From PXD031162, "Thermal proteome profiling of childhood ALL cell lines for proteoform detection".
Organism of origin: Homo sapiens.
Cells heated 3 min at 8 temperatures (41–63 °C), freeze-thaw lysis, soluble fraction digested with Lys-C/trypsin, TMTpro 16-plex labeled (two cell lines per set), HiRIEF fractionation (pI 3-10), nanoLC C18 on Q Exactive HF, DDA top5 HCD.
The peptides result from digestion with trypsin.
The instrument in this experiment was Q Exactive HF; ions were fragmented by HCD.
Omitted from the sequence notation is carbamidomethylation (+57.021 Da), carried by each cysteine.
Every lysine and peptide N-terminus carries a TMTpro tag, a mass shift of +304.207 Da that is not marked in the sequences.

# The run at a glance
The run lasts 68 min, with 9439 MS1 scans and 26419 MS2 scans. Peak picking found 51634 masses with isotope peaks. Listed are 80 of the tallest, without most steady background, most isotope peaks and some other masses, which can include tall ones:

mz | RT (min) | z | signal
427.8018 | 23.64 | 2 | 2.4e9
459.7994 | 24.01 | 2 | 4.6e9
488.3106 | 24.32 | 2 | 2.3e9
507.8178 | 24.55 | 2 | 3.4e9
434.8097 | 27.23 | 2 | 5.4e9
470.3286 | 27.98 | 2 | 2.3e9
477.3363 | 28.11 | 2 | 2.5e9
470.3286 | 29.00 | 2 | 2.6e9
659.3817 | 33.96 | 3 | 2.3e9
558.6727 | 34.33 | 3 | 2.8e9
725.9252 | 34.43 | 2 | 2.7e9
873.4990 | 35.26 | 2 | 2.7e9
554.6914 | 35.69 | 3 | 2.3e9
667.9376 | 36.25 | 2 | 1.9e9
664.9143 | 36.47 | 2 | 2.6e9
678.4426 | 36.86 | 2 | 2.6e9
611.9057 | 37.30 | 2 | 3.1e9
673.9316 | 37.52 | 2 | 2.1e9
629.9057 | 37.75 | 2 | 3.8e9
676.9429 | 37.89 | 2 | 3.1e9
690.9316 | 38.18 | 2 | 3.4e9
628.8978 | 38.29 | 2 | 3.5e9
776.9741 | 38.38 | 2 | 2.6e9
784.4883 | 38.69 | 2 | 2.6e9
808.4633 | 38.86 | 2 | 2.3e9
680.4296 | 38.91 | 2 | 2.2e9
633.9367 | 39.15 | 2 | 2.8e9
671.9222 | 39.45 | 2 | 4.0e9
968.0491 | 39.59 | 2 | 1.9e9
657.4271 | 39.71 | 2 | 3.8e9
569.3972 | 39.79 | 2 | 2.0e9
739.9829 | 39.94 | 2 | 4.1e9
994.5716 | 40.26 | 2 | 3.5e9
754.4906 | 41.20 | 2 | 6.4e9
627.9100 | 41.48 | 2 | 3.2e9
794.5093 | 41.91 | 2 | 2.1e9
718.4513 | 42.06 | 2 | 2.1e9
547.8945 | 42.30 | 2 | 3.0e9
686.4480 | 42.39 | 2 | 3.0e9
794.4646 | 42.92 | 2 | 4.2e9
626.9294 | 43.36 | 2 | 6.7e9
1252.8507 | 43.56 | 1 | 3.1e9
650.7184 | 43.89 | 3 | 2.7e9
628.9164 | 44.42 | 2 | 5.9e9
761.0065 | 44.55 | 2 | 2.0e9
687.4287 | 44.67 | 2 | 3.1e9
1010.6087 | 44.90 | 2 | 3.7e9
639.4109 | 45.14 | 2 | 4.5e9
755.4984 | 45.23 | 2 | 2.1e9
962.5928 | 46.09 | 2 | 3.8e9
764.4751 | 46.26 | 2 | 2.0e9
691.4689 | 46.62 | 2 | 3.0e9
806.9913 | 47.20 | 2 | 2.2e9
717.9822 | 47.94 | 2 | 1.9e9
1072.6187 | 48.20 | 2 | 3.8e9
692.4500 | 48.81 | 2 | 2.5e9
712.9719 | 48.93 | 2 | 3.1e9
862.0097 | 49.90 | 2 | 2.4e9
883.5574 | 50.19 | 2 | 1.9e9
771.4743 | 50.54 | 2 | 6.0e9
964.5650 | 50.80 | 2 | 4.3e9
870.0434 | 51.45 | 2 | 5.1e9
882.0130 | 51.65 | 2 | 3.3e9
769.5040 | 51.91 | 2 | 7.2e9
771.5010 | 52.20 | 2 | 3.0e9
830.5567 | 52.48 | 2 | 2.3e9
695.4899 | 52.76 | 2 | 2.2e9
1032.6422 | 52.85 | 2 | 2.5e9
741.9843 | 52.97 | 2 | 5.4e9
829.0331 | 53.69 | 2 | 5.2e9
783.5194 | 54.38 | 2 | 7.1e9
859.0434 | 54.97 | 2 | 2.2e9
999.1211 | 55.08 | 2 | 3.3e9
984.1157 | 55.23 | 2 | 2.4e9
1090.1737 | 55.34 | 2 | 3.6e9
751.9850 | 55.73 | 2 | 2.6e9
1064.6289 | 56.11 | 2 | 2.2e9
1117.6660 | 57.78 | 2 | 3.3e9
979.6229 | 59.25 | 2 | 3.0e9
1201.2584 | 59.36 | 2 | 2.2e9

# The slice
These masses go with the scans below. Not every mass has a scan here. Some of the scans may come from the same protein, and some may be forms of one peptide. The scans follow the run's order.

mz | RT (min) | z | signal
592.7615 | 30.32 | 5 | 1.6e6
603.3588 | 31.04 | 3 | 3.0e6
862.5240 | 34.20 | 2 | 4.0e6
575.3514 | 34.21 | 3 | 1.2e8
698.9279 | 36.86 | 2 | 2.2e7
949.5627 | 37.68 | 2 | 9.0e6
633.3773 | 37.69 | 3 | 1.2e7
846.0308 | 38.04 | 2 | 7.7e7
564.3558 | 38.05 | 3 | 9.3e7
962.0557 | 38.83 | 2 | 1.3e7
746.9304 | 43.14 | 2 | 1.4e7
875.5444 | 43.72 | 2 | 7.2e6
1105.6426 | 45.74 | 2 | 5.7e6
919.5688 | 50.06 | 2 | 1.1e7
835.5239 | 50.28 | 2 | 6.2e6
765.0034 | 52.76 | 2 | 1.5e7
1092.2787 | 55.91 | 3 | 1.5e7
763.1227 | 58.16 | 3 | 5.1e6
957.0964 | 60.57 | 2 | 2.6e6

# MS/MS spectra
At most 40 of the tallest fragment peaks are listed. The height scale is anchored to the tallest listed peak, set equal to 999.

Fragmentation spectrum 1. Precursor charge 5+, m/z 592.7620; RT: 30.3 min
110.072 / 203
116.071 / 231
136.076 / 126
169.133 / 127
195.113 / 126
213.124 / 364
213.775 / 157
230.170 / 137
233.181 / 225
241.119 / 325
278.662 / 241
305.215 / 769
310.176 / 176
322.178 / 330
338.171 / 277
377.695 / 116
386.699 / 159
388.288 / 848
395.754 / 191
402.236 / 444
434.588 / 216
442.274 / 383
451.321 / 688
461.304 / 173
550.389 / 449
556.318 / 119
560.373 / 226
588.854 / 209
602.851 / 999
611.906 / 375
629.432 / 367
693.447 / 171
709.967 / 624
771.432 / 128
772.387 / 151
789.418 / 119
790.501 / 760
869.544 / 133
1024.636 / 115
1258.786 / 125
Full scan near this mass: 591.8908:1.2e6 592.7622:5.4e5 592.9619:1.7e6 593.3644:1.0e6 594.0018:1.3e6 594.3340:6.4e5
Best match: HNSEKPPE(me)PVKPE(me)VK
Conf.: 85%
Alternatives: something else - 15%
From: Cysteine and histidine-rich domain-containing protein 1 (CHORDC1, Q9UHD1)
Peak labels: 110.072 (Imm-H) | 195.113 (int PP) | 213.124 (int PE(me)-CO) | 241.119 (int PE(me)) | 278.662 (b2^2) | 305.215 (whole tag) | 322.178 (b3^2) | 338.171 (int PPE(me)) | 377.695 (b4-H2O^2) | 386.699 (b4^2) | 395.754 (y4^2) | 402.236 (b5^3) | 434.588 (b6^3) | 442.274 (b1) | 451.321 (y1) | 550.389 (y2) | 556.318 (b2) | 602.851 (b5^2) | 611.906 (y5^2) | 629.432 (int PVK) | 693.447 (y3) | 709.967 (y7^2) | 771.432 (b8^2) | 772.387 (b4) | 790.501 (y4) | 869.544 (y10-H2O^2)

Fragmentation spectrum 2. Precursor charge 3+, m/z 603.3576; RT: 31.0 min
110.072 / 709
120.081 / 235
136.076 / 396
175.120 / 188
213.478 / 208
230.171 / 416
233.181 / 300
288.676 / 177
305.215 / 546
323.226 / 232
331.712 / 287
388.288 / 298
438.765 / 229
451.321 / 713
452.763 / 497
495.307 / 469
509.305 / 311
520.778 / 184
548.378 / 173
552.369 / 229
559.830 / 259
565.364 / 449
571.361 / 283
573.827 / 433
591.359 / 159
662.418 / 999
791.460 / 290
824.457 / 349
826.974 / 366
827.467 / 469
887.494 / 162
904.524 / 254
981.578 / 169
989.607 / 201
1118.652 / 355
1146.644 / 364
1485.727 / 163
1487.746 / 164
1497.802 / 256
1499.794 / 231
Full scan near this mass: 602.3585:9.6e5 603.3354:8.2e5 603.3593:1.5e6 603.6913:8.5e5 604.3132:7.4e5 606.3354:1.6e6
Best match: no reliable match

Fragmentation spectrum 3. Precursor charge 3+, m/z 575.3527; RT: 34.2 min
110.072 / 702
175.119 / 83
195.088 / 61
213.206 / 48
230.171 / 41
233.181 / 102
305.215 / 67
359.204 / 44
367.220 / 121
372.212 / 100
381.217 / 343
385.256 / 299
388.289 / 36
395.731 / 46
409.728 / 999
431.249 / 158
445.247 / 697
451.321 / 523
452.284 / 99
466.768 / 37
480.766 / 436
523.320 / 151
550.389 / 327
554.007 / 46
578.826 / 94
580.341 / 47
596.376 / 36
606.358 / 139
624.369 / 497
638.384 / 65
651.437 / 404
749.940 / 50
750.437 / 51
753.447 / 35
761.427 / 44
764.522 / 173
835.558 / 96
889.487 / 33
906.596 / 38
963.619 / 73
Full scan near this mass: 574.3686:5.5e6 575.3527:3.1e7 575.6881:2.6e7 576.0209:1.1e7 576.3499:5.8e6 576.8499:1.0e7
Best match: FATHGAALTVK
Conf.: 99%
From: Paraspeckle component 1 (PSPC1, Q8WXF1)
Peak labels: 110.072 (Imm-H) | 195.088 (int HG) | 305.215 (whole tag) | 372.212 (b4-H2O^2) | 381.217 (b4^2) | 409.728 (b5^2) | 445.247 (b6^2) | 451.321 (y1) | 452.284 (b1) | 480.766 (b7^2) | 523.320 (b2) | 550.389 (y2) | 578.826 (b9-H2O^2) | 596.376 (a3) | 606.358 (b3-H2O) | 624.369 (b3) | 651.437 (y3) | 761.427 (b4) | 764.522 (y4) | 835.558 (y5) | 889.487 (b6) | 906.596 (y6) | 963.619 (y7)

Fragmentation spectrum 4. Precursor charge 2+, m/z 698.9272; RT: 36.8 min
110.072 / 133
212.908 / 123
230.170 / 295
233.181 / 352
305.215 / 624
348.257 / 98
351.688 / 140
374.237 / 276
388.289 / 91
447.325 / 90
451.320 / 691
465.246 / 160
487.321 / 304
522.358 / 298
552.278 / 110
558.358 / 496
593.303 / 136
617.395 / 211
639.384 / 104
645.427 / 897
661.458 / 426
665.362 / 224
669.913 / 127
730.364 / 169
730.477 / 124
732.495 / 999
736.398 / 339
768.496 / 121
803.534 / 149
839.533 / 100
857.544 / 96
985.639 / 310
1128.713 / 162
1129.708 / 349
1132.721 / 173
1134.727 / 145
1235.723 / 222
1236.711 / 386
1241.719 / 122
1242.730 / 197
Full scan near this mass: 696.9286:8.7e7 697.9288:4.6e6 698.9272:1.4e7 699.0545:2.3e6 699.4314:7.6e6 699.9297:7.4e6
Best match: CSLAPLK
Conf.: 75%
Alternatives: something else - 25%
From: RNA N(6)-adenosine-methyltransferase METTL16 (METTL16, Q86W50), if the peptide is right
Peak labels: 305.215 (whole tag) | 451.320 (y1) | 465.246 (b1) | 552.278 (b2) | 661.458 (y3) | 665.362 (b3) | 732.495 (y4) | 736.398 (b4)

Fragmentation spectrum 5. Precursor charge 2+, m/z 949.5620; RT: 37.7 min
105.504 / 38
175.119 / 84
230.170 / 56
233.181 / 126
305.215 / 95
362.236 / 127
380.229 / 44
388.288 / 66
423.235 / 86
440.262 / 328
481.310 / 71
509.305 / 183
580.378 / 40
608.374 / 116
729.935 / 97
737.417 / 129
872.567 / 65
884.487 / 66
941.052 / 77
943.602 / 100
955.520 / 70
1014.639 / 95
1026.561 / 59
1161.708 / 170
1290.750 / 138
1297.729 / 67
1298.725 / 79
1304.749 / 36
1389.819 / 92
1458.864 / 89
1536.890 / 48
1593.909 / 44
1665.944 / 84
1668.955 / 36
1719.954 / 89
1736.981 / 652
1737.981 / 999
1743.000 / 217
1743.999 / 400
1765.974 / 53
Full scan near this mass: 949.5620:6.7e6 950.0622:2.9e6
Best match: GFVEFAAKPPAR
Conf.: 99%
From: Paraspeckle component 1 (PSPC1, Q8WXF1)
Peak labels: 175.119 (y1) | 305.215 (whole tag) | 362.236 (b1) | 423.235 (y4-NH3) | 440.262 (y4) | 481.310 (a2) | 509.305 (b2) | 580.378 (a3) | 608.374 (b3) | 729.935 (b8^2) | 737.417 (b4) | 872.567 (y5) | 884.487 (b5) | 941.052 (precursor-NH3^2) | 943.602 (y6) | 955.520 (b6) | 1014.639 (y7) | 1026.561 (b7) | 1161.708 (y8) | 1290.750 (y9) | 1389.819 (y10) | 1458.864 (b8) | 1536.890 (y11)

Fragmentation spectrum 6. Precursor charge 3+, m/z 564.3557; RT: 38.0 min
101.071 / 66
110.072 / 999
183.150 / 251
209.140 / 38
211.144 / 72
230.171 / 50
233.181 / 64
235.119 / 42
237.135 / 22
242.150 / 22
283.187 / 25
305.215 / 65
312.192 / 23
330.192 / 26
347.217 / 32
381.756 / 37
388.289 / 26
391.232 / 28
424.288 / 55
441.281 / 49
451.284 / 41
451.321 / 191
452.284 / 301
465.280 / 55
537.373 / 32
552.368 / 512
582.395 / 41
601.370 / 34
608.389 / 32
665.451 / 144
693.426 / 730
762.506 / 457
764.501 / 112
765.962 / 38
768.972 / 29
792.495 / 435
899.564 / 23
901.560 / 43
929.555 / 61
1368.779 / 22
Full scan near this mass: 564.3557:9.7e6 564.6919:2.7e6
Best match: FIQVHPITK
Conf.: 99%
From: RNA-binding protein 12 (RBM12, Q9NTZ6)
Peak labels: 101.071 (Imm-Q) | 110.072 (Imm-H) | 183.150 (int PI-CO) | 209.140 (int VH-CO) | 211.144 (int PI) | 235.119 (int HP) | 237.135 (int VH) | 242.150 (int IQ) | 305.215 (whole tag) | 312.192 (int PIT) | 381.756 (y4^2) | 424.288 (a1) | 441.281 (y5-H2O^2) | 451.321 (y1) | 452.284 (b1) | 465.280 (b5^2) | 537.373 (a2) | 552.368 (y2) | 665.451 (y3) | 693.426 (b3) | 762.506 (y4) | 764.501 (a4) | 792.495 (b4) | 899.564 (y5) | 901.560 (a5) | 929.555 (b5)

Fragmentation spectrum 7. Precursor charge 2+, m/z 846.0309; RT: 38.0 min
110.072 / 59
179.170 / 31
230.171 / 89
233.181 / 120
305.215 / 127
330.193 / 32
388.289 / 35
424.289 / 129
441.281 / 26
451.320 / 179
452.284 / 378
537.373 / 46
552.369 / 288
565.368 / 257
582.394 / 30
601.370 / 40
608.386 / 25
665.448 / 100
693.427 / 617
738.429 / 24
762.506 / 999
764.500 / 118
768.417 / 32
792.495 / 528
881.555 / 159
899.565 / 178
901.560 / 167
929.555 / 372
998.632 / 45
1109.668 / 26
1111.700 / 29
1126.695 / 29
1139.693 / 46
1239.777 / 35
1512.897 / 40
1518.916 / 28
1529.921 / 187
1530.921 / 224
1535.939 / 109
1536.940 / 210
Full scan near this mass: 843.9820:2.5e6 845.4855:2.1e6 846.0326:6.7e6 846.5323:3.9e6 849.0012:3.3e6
Same neutral mass as scan 6, at another charge and at about the same time. Recurring here: that scan's b3, b4, b5, y1, y2, y3, y4 and y5.
Best match: FIQVHPITK
Conf.: 99%
From: RNA-binding protein 12 (RBM12, Q9NTZ6)
Peak labels: 110.072 (Imm-H) | 305.215 (whole tag) | 424.289 (a1) | 441.281 (y5-H2O^2) | 451.320 (y1) | 452.284 (b1) | 537.373 (a2) | 552.369 (y2) | 565.368 (b2) | 665.448 (y3) | 693.427 (b3) | 762.506 (y4) | 764.500 (a4) | 792.495 (b4) | 881.555 (y5-H2O) | 899.565 (y5) | 901.560 (a5) | 929.555 (b5) | 998.632 (y6) | 1109.668 (y7-NH3) | 1111.700 (a7) | 1126.695 (y7) | 1139.693 (b7) | 1239.777 (y8)

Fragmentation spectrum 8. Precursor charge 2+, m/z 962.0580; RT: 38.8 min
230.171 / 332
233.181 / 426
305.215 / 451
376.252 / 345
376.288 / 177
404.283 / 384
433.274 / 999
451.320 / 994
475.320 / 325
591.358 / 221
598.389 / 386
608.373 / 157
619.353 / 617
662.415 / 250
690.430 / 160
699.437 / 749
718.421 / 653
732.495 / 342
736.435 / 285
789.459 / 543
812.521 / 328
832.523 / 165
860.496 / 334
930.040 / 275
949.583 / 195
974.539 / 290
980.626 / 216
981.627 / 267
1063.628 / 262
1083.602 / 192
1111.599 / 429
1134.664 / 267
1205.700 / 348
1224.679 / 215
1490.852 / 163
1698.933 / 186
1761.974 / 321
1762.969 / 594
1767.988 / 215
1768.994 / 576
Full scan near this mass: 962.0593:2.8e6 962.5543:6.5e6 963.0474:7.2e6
Best match: QWVAAGGHITFK
Conf.: 99%
From: RNA-binding protein 12 (RBM12, Q9NTZ6)
Peak labels: 305.215 (whole tag) | 433.274 (b1) | 451.320 (y1) | 591.358 (a2) | 598.389 (y2) | 619.353 (b2) | 690.430 (a3) | 699.437 (y3) | 718.421 (b3) | 789.459 (b4) | 812.521 (y4) | 860.496 (b5) | 949.583 (y5) | 974.539 (b7) | 1063.628 (y7) | 1083.602 (a8) | 1111.599 (b8) | 1134.664 (y8) | 1205.700 (y9) | 1224.679 (b9) | 1490.852 (y11)

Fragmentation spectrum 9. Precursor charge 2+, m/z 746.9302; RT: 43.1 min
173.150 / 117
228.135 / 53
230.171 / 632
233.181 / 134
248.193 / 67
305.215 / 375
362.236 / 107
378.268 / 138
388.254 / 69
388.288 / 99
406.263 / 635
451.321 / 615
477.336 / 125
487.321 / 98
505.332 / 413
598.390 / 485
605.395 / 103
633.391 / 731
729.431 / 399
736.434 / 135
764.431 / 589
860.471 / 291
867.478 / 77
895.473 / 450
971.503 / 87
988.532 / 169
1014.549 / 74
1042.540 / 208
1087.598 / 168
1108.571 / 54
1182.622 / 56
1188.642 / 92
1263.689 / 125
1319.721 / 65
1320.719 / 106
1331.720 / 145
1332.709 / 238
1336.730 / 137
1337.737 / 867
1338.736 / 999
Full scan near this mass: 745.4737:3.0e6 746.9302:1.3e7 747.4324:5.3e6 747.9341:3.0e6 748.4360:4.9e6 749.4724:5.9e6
Best match: TVQMMFK
Conf.: 99%
From: Serpin B8 (SERPINB8, P50452)
Peak labels: 228.135 (int VQ) | 305.215 (whole tag) | 378.268 (a1) | 406.263 (b1) | 451.321 (y1) | 477.336 (a2) | 487.321 (b2-H2O) | 505.332 (b2) | 598.390 (y2) | 605.395 (a3) | 633.391 (b3) | 729.431 (y3) | 736.434 (a4) | 764.431 (b4) | 860.471 (y4) | 867.478 (a5) | 895.473 (b5) | 971.503 (y5-NH3) | 988.532 (y5) | 1014.549 (a6) | 1042.540 (b6) | 1087.598 (y6)

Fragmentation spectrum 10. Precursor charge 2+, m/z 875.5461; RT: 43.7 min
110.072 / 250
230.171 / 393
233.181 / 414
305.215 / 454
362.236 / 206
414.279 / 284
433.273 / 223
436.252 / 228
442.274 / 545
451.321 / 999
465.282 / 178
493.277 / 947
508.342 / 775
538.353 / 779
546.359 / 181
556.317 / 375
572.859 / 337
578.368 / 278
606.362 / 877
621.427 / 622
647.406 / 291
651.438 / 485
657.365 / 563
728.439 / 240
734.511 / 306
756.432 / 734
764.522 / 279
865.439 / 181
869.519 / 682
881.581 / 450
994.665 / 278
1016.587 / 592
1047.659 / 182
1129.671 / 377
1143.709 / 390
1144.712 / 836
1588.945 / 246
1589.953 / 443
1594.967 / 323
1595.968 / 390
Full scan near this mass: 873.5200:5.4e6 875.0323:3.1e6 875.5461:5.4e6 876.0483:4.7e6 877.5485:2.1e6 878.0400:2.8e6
Best match: HNTVIFILGK
Conf.: 99%
From: Pseudouridylate synthase RPUSD2 (RPUSD2, Q8IZ73)
Peak labels: 110.072 (Imm-H) | 305.215 (whole tag) | 414.279 (a1) | 442.274 (b1) | 451.321 (y1) | 508.342 (y2) | 556.317 (b2) | 621.427 (y3) | 657.365 (b3) | 728.439 (a4) | 734.511 (y4) | 756.432 (b4) | 869.519 (b5) | 881.581 (y5) | 994.665 (y6) | 1016.587 (b6) | 1129.671 (b7)

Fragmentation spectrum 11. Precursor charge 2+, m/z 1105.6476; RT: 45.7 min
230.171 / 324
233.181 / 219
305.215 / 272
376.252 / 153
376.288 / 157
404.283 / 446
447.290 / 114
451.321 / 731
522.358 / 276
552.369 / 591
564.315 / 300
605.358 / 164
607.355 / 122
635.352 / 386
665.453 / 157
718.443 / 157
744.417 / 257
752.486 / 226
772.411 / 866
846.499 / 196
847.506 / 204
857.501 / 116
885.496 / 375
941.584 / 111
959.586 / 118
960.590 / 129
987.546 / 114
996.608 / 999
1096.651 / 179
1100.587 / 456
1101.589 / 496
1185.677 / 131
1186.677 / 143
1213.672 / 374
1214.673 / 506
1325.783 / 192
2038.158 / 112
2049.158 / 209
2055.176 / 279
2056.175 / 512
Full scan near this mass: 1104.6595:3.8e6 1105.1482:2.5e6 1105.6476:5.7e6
Best match: VCAHITNIPFSITK selected as M+1
Conf.: 90%
From: RNA-binding protein 12 (RBM12, Q9NTZ6)
Peak labels: 305.215 (whole tag) | 376.288 (a1) | 404.283 (b1) | 451.321 (y1) | 552.369 (y2) | 564.315 (b2) | 607.355 (a3) | 635.352 (b3) | 665.453 (y3) | 744.417 (a4) | 752.486 (y4) | 772.411 (b4) | 857.501 (a5) | 885.496 (b5) | 996.608 (y6) | 1100.587 (b7) | 1101.589 (b7+i) | 1185.677 (a8) | 1186.677 (a8+i) | 1213.672 (b8) | 1214.673 (b8+i)

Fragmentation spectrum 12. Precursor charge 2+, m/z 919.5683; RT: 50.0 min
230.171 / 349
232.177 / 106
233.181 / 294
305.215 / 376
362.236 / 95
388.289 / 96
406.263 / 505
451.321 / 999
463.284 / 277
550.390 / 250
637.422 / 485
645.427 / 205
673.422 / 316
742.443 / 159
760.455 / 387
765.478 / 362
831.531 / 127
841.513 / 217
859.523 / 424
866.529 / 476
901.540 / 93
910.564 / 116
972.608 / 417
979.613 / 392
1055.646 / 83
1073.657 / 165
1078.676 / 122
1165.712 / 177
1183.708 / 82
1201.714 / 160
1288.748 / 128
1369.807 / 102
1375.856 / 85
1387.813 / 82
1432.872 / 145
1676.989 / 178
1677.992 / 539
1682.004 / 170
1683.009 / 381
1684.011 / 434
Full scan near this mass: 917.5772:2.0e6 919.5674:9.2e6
Best match: TGPLSVLTQSVK
Conf.: 99%
From: Small nuclear ribonucleoprotein Sm D2 (SNRPD2, P62316)
Peak labels: 305.215 (whole tag) | 406.263 (b1) | 451.321 (y1) | 463.284 (b2) | 550.390 (y2) | 637.422 (y3) | 645.427 (a4) | 673.422 (b4) | 742.443 (b5-H2O) | 760.455 (b5) | 765.478 (y4) | 831.531 (a6) | 841.513 (b6-H2O) | 859.523 (b6) | 866.529 (y5) | 910.564 (precursor-H2O^2) | 972.608 (b7) | 979.613 (y6) | 1055.646 (b8-H2O) | 1073.657 (b8) | 1078.676 (y7) | 1165.712 (y8) | 1183.708 (b9-H2O) | 1201.714 (b9) | 1288.748 (b10) | 1369.807 (b11-H2O) | 1375.856 (y10) | 1387.813 (b11) | 1432.872 (y11)

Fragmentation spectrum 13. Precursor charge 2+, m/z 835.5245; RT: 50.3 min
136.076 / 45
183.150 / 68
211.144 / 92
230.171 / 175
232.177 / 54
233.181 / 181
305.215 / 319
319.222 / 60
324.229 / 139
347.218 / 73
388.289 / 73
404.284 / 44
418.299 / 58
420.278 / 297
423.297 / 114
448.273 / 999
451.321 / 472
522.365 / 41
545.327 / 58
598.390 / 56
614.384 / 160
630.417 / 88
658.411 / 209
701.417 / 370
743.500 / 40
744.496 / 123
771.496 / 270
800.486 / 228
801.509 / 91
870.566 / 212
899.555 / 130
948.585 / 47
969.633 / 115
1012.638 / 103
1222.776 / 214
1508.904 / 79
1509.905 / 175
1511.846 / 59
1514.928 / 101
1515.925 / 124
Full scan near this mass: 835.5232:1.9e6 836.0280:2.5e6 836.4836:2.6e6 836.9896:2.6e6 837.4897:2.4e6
Best match: E(me)PILVVSYK
Conf.: 90%
From: Pseudouridylate synthase RPUSD2 (RPUSD2, Q8IZ73)
Peak labels: 136.076 (Imm-Y) | 183.150 (int PI-CO) | 211.144 (int PI) | 305.215 (whole tag) | 324.229 (int PIL) | 420.278 (a1) | 423.297 (int PILV) | 448.273 (b1) | 451.321 (y1) | 522.365 (int PILVV) | 545.327 (b2) | 614.384 (y2) | 630.417 (a3) | 658.411 (b3) | 701.417 (y3) | 743.500 (a4) | 771.496 (b4) | 800.486 (y4) | 870.566 (b5) | 899.555 (y5) | 969.633 (b6) | 1012.638 (y6) | 1222.776 (y8)

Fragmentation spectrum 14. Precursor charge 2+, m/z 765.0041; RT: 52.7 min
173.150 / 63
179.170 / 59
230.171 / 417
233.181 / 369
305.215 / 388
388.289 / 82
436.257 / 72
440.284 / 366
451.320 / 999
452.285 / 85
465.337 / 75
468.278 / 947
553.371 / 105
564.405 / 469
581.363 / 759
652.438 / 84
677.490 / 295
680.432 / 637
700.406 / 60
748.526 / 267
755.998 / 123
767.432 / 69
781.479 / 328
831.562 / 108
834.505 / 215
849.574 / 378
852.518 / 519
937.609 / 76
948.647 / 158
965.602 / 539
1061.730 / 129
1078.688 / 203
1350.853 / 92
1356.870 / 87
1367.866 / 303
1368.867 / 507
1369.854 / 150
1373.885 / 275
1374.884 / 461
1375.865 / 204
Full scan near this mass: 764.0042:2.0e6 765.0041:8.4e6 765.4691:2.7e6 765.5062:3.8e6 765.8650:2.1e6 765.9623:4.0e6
Best match: YLVTALIK
Conf.: 99%
From: Chromosome transmission fidelity protein 8 homolog (CHTF8, P0CG13)
Peak labels: 305.215 (whole tag) | 440.284 (a1) | 451.320 (y1) | 468.278 (b1) | 553.371 (a2) | 564.405 (y2) | 581.363 (b2) | 652.438 (a3) | 677.490 (y3) | 680.432 (b3) | 748.526 (y4) | 755.998 (precursor-H2O^2) | 781.479 (b4) | 831.562 (y5-H2O) | 834.505 (b5-H2O) | 849.574 (y5) | 852.518 (b5) | 937.609 (a6) | 948.647 (y6) | 965.602 (b6) | 1061.730 (y7) | 1078.688 (b7)

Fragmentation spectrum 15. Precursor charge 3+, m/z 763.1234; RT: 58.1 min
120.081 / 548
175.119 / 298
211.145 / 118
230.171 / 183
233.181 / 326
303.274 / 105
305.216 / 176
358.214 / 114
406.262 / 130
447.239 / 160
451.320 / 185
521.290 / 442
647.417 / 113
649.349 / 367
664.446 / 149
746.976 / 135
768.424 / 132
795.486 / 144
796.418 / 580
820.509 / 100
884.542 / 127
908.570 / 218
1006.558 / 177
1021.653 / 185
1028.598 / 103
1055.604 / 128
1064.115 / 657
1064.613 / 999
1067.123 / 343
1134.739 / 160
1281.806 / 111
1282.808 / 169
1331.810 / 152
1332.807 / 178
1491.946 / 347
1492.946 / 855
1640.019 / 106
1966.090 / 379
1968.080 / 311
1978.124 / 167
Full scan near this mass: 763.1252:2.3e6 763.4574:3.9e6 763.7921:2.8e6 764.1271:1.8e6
Best match: TDQFPLFLIIMGKR
Conf.: 99%
From: FAS-associated factor 1 (FAF1, Q9UNN5)
Peak labels: 120.081 (Imm-F) | 175.119 (y1) | 305.216 (whole tag) | 358.214 (int FPL) | 406.262 (b1) | 521.290 (b2) | 647.417 (y3-NH3) | 649.349 (b3) | 664.446 (y3) | 768.424 (a4) | 795.486 (y4) | 796.418 (b4) | 908.570 (y5) | 1006.558 (b6) | 1021.653 (y6) | 1134.739 (y7) | 1281.806 (y8) | 1282.808 (y8+i) | 1491.946 (y10)

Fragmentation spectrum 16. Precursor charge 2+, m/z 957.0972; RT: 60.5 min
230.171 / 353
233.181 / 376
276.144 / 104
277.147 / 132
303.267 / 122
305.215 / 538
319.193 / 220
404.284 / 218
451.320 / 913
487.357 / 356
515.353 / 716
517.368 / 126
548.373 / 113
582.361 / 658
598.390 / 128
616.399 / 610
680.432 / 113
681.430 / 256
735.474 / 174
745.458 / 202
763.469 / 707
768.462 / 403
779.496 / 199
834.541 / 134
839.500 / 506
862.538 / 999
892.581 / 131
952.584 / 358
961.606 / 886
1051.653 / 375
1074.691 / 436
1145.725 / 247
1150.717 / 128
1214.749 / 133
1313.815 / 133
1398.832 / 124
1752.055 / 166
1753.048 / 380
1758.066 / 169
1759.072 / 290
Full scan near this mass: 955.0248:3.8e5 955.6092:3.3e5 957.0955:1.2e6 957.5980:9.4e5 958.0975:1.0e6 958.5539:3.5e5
Best match: PITFVVLASVMK
Conf.: 99%
From: RNA N(6)-adenosine-methyltransferase METTL16 (METTL16, Q86W50)
Peak labels: 305.215 (whole tag) | 451.320 (y1) | 487.357 (a2) | 515.353 (b2) | 582.361 (y2) | 598.390 (b3-H2O) | 616.399 (b3) | 681.430 (y3) | 735.474 (a4) | 745.458 (b4-H2O) | 763.469 (b4) | 768.462 (y4) | 834.541 (a5) | 839.500 (y5) | 862.538 (b5) | 952.584 (y6) | 961.606 (b6) | 1051.653 (y7) | 1074.691 (b7) | 1145.725 (b8) | 1150.717 (y8) | 1214.749 (b9-H2O) | 1313.815 (b10-H2O) | 1398.832 (y10)

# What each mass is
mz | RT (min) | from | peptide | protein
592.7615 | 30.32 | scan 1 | HNSEKPPE(me)PVKPE(me)VK | CHORDC1
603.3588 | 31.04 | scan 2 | unlabelled | -
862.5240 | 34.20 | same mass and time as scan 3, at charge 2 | FATHGAALTVK | PSPC1
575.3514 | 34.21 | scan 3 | FATHGAALTVK | PSPC1
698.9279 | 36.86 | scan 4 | CSLAPLK (uncertain) | METTL16, if the peptide is right
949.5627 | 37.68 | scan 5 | GFVEFAAKPPAR | PSPC1
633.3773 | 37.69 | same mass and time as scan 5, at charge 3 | GFVEFAAKPPAR | PSPC1
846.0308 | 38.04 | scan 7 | FIQVHPITK | RBM12
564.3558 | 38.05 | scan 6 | FIQVHPITK | RBM12
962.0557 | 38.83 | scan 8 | QWVAAGGHITFK | RBM12
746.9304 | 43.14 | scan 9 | TVQMMFK | SERPINB8
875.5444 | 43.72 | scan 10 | HNTVIFILGK | RPUSD2
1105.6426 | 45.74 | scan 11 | VCAHITNIPFSITK selected as M+1 | RBM12
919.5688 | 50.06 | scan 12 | TGPLSVLTQSVK | SNRPD2
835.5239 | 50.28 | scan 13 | E(me)PILVVSYK | RPUSD2
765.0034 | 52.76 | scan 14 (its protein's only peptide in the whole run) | YLVTALIK | CHTF8 (rests on one peptide)
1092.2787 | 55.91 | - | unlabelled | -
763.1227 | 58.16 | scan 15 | TDQFPLFLIIMGKR | FAF1
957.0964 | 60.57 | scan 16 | PITFVVLASVMK | METTL16

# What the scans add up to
- Scans 3 and 5: 2 peptides of Paraspeckle component 1 (PSPC1, Q8WXF1). These scans cover residues 151-161 and 199-210 of its 523 residues.
- Scans 6, 7, 8 and 11: 3 peptides of RNA-binding protein 12 (RBM12, Q9NTZ6). These scans cover residues 381-392, 499-507 and 544-557 of its 932 residues.
- Scans 10 and 13: 2 peptides of Pseudouridylate synthase RPUSD2 (RPUSD2, Q8IZ73). These scans cover residues 251-260 and 323-331 of its 545 residues.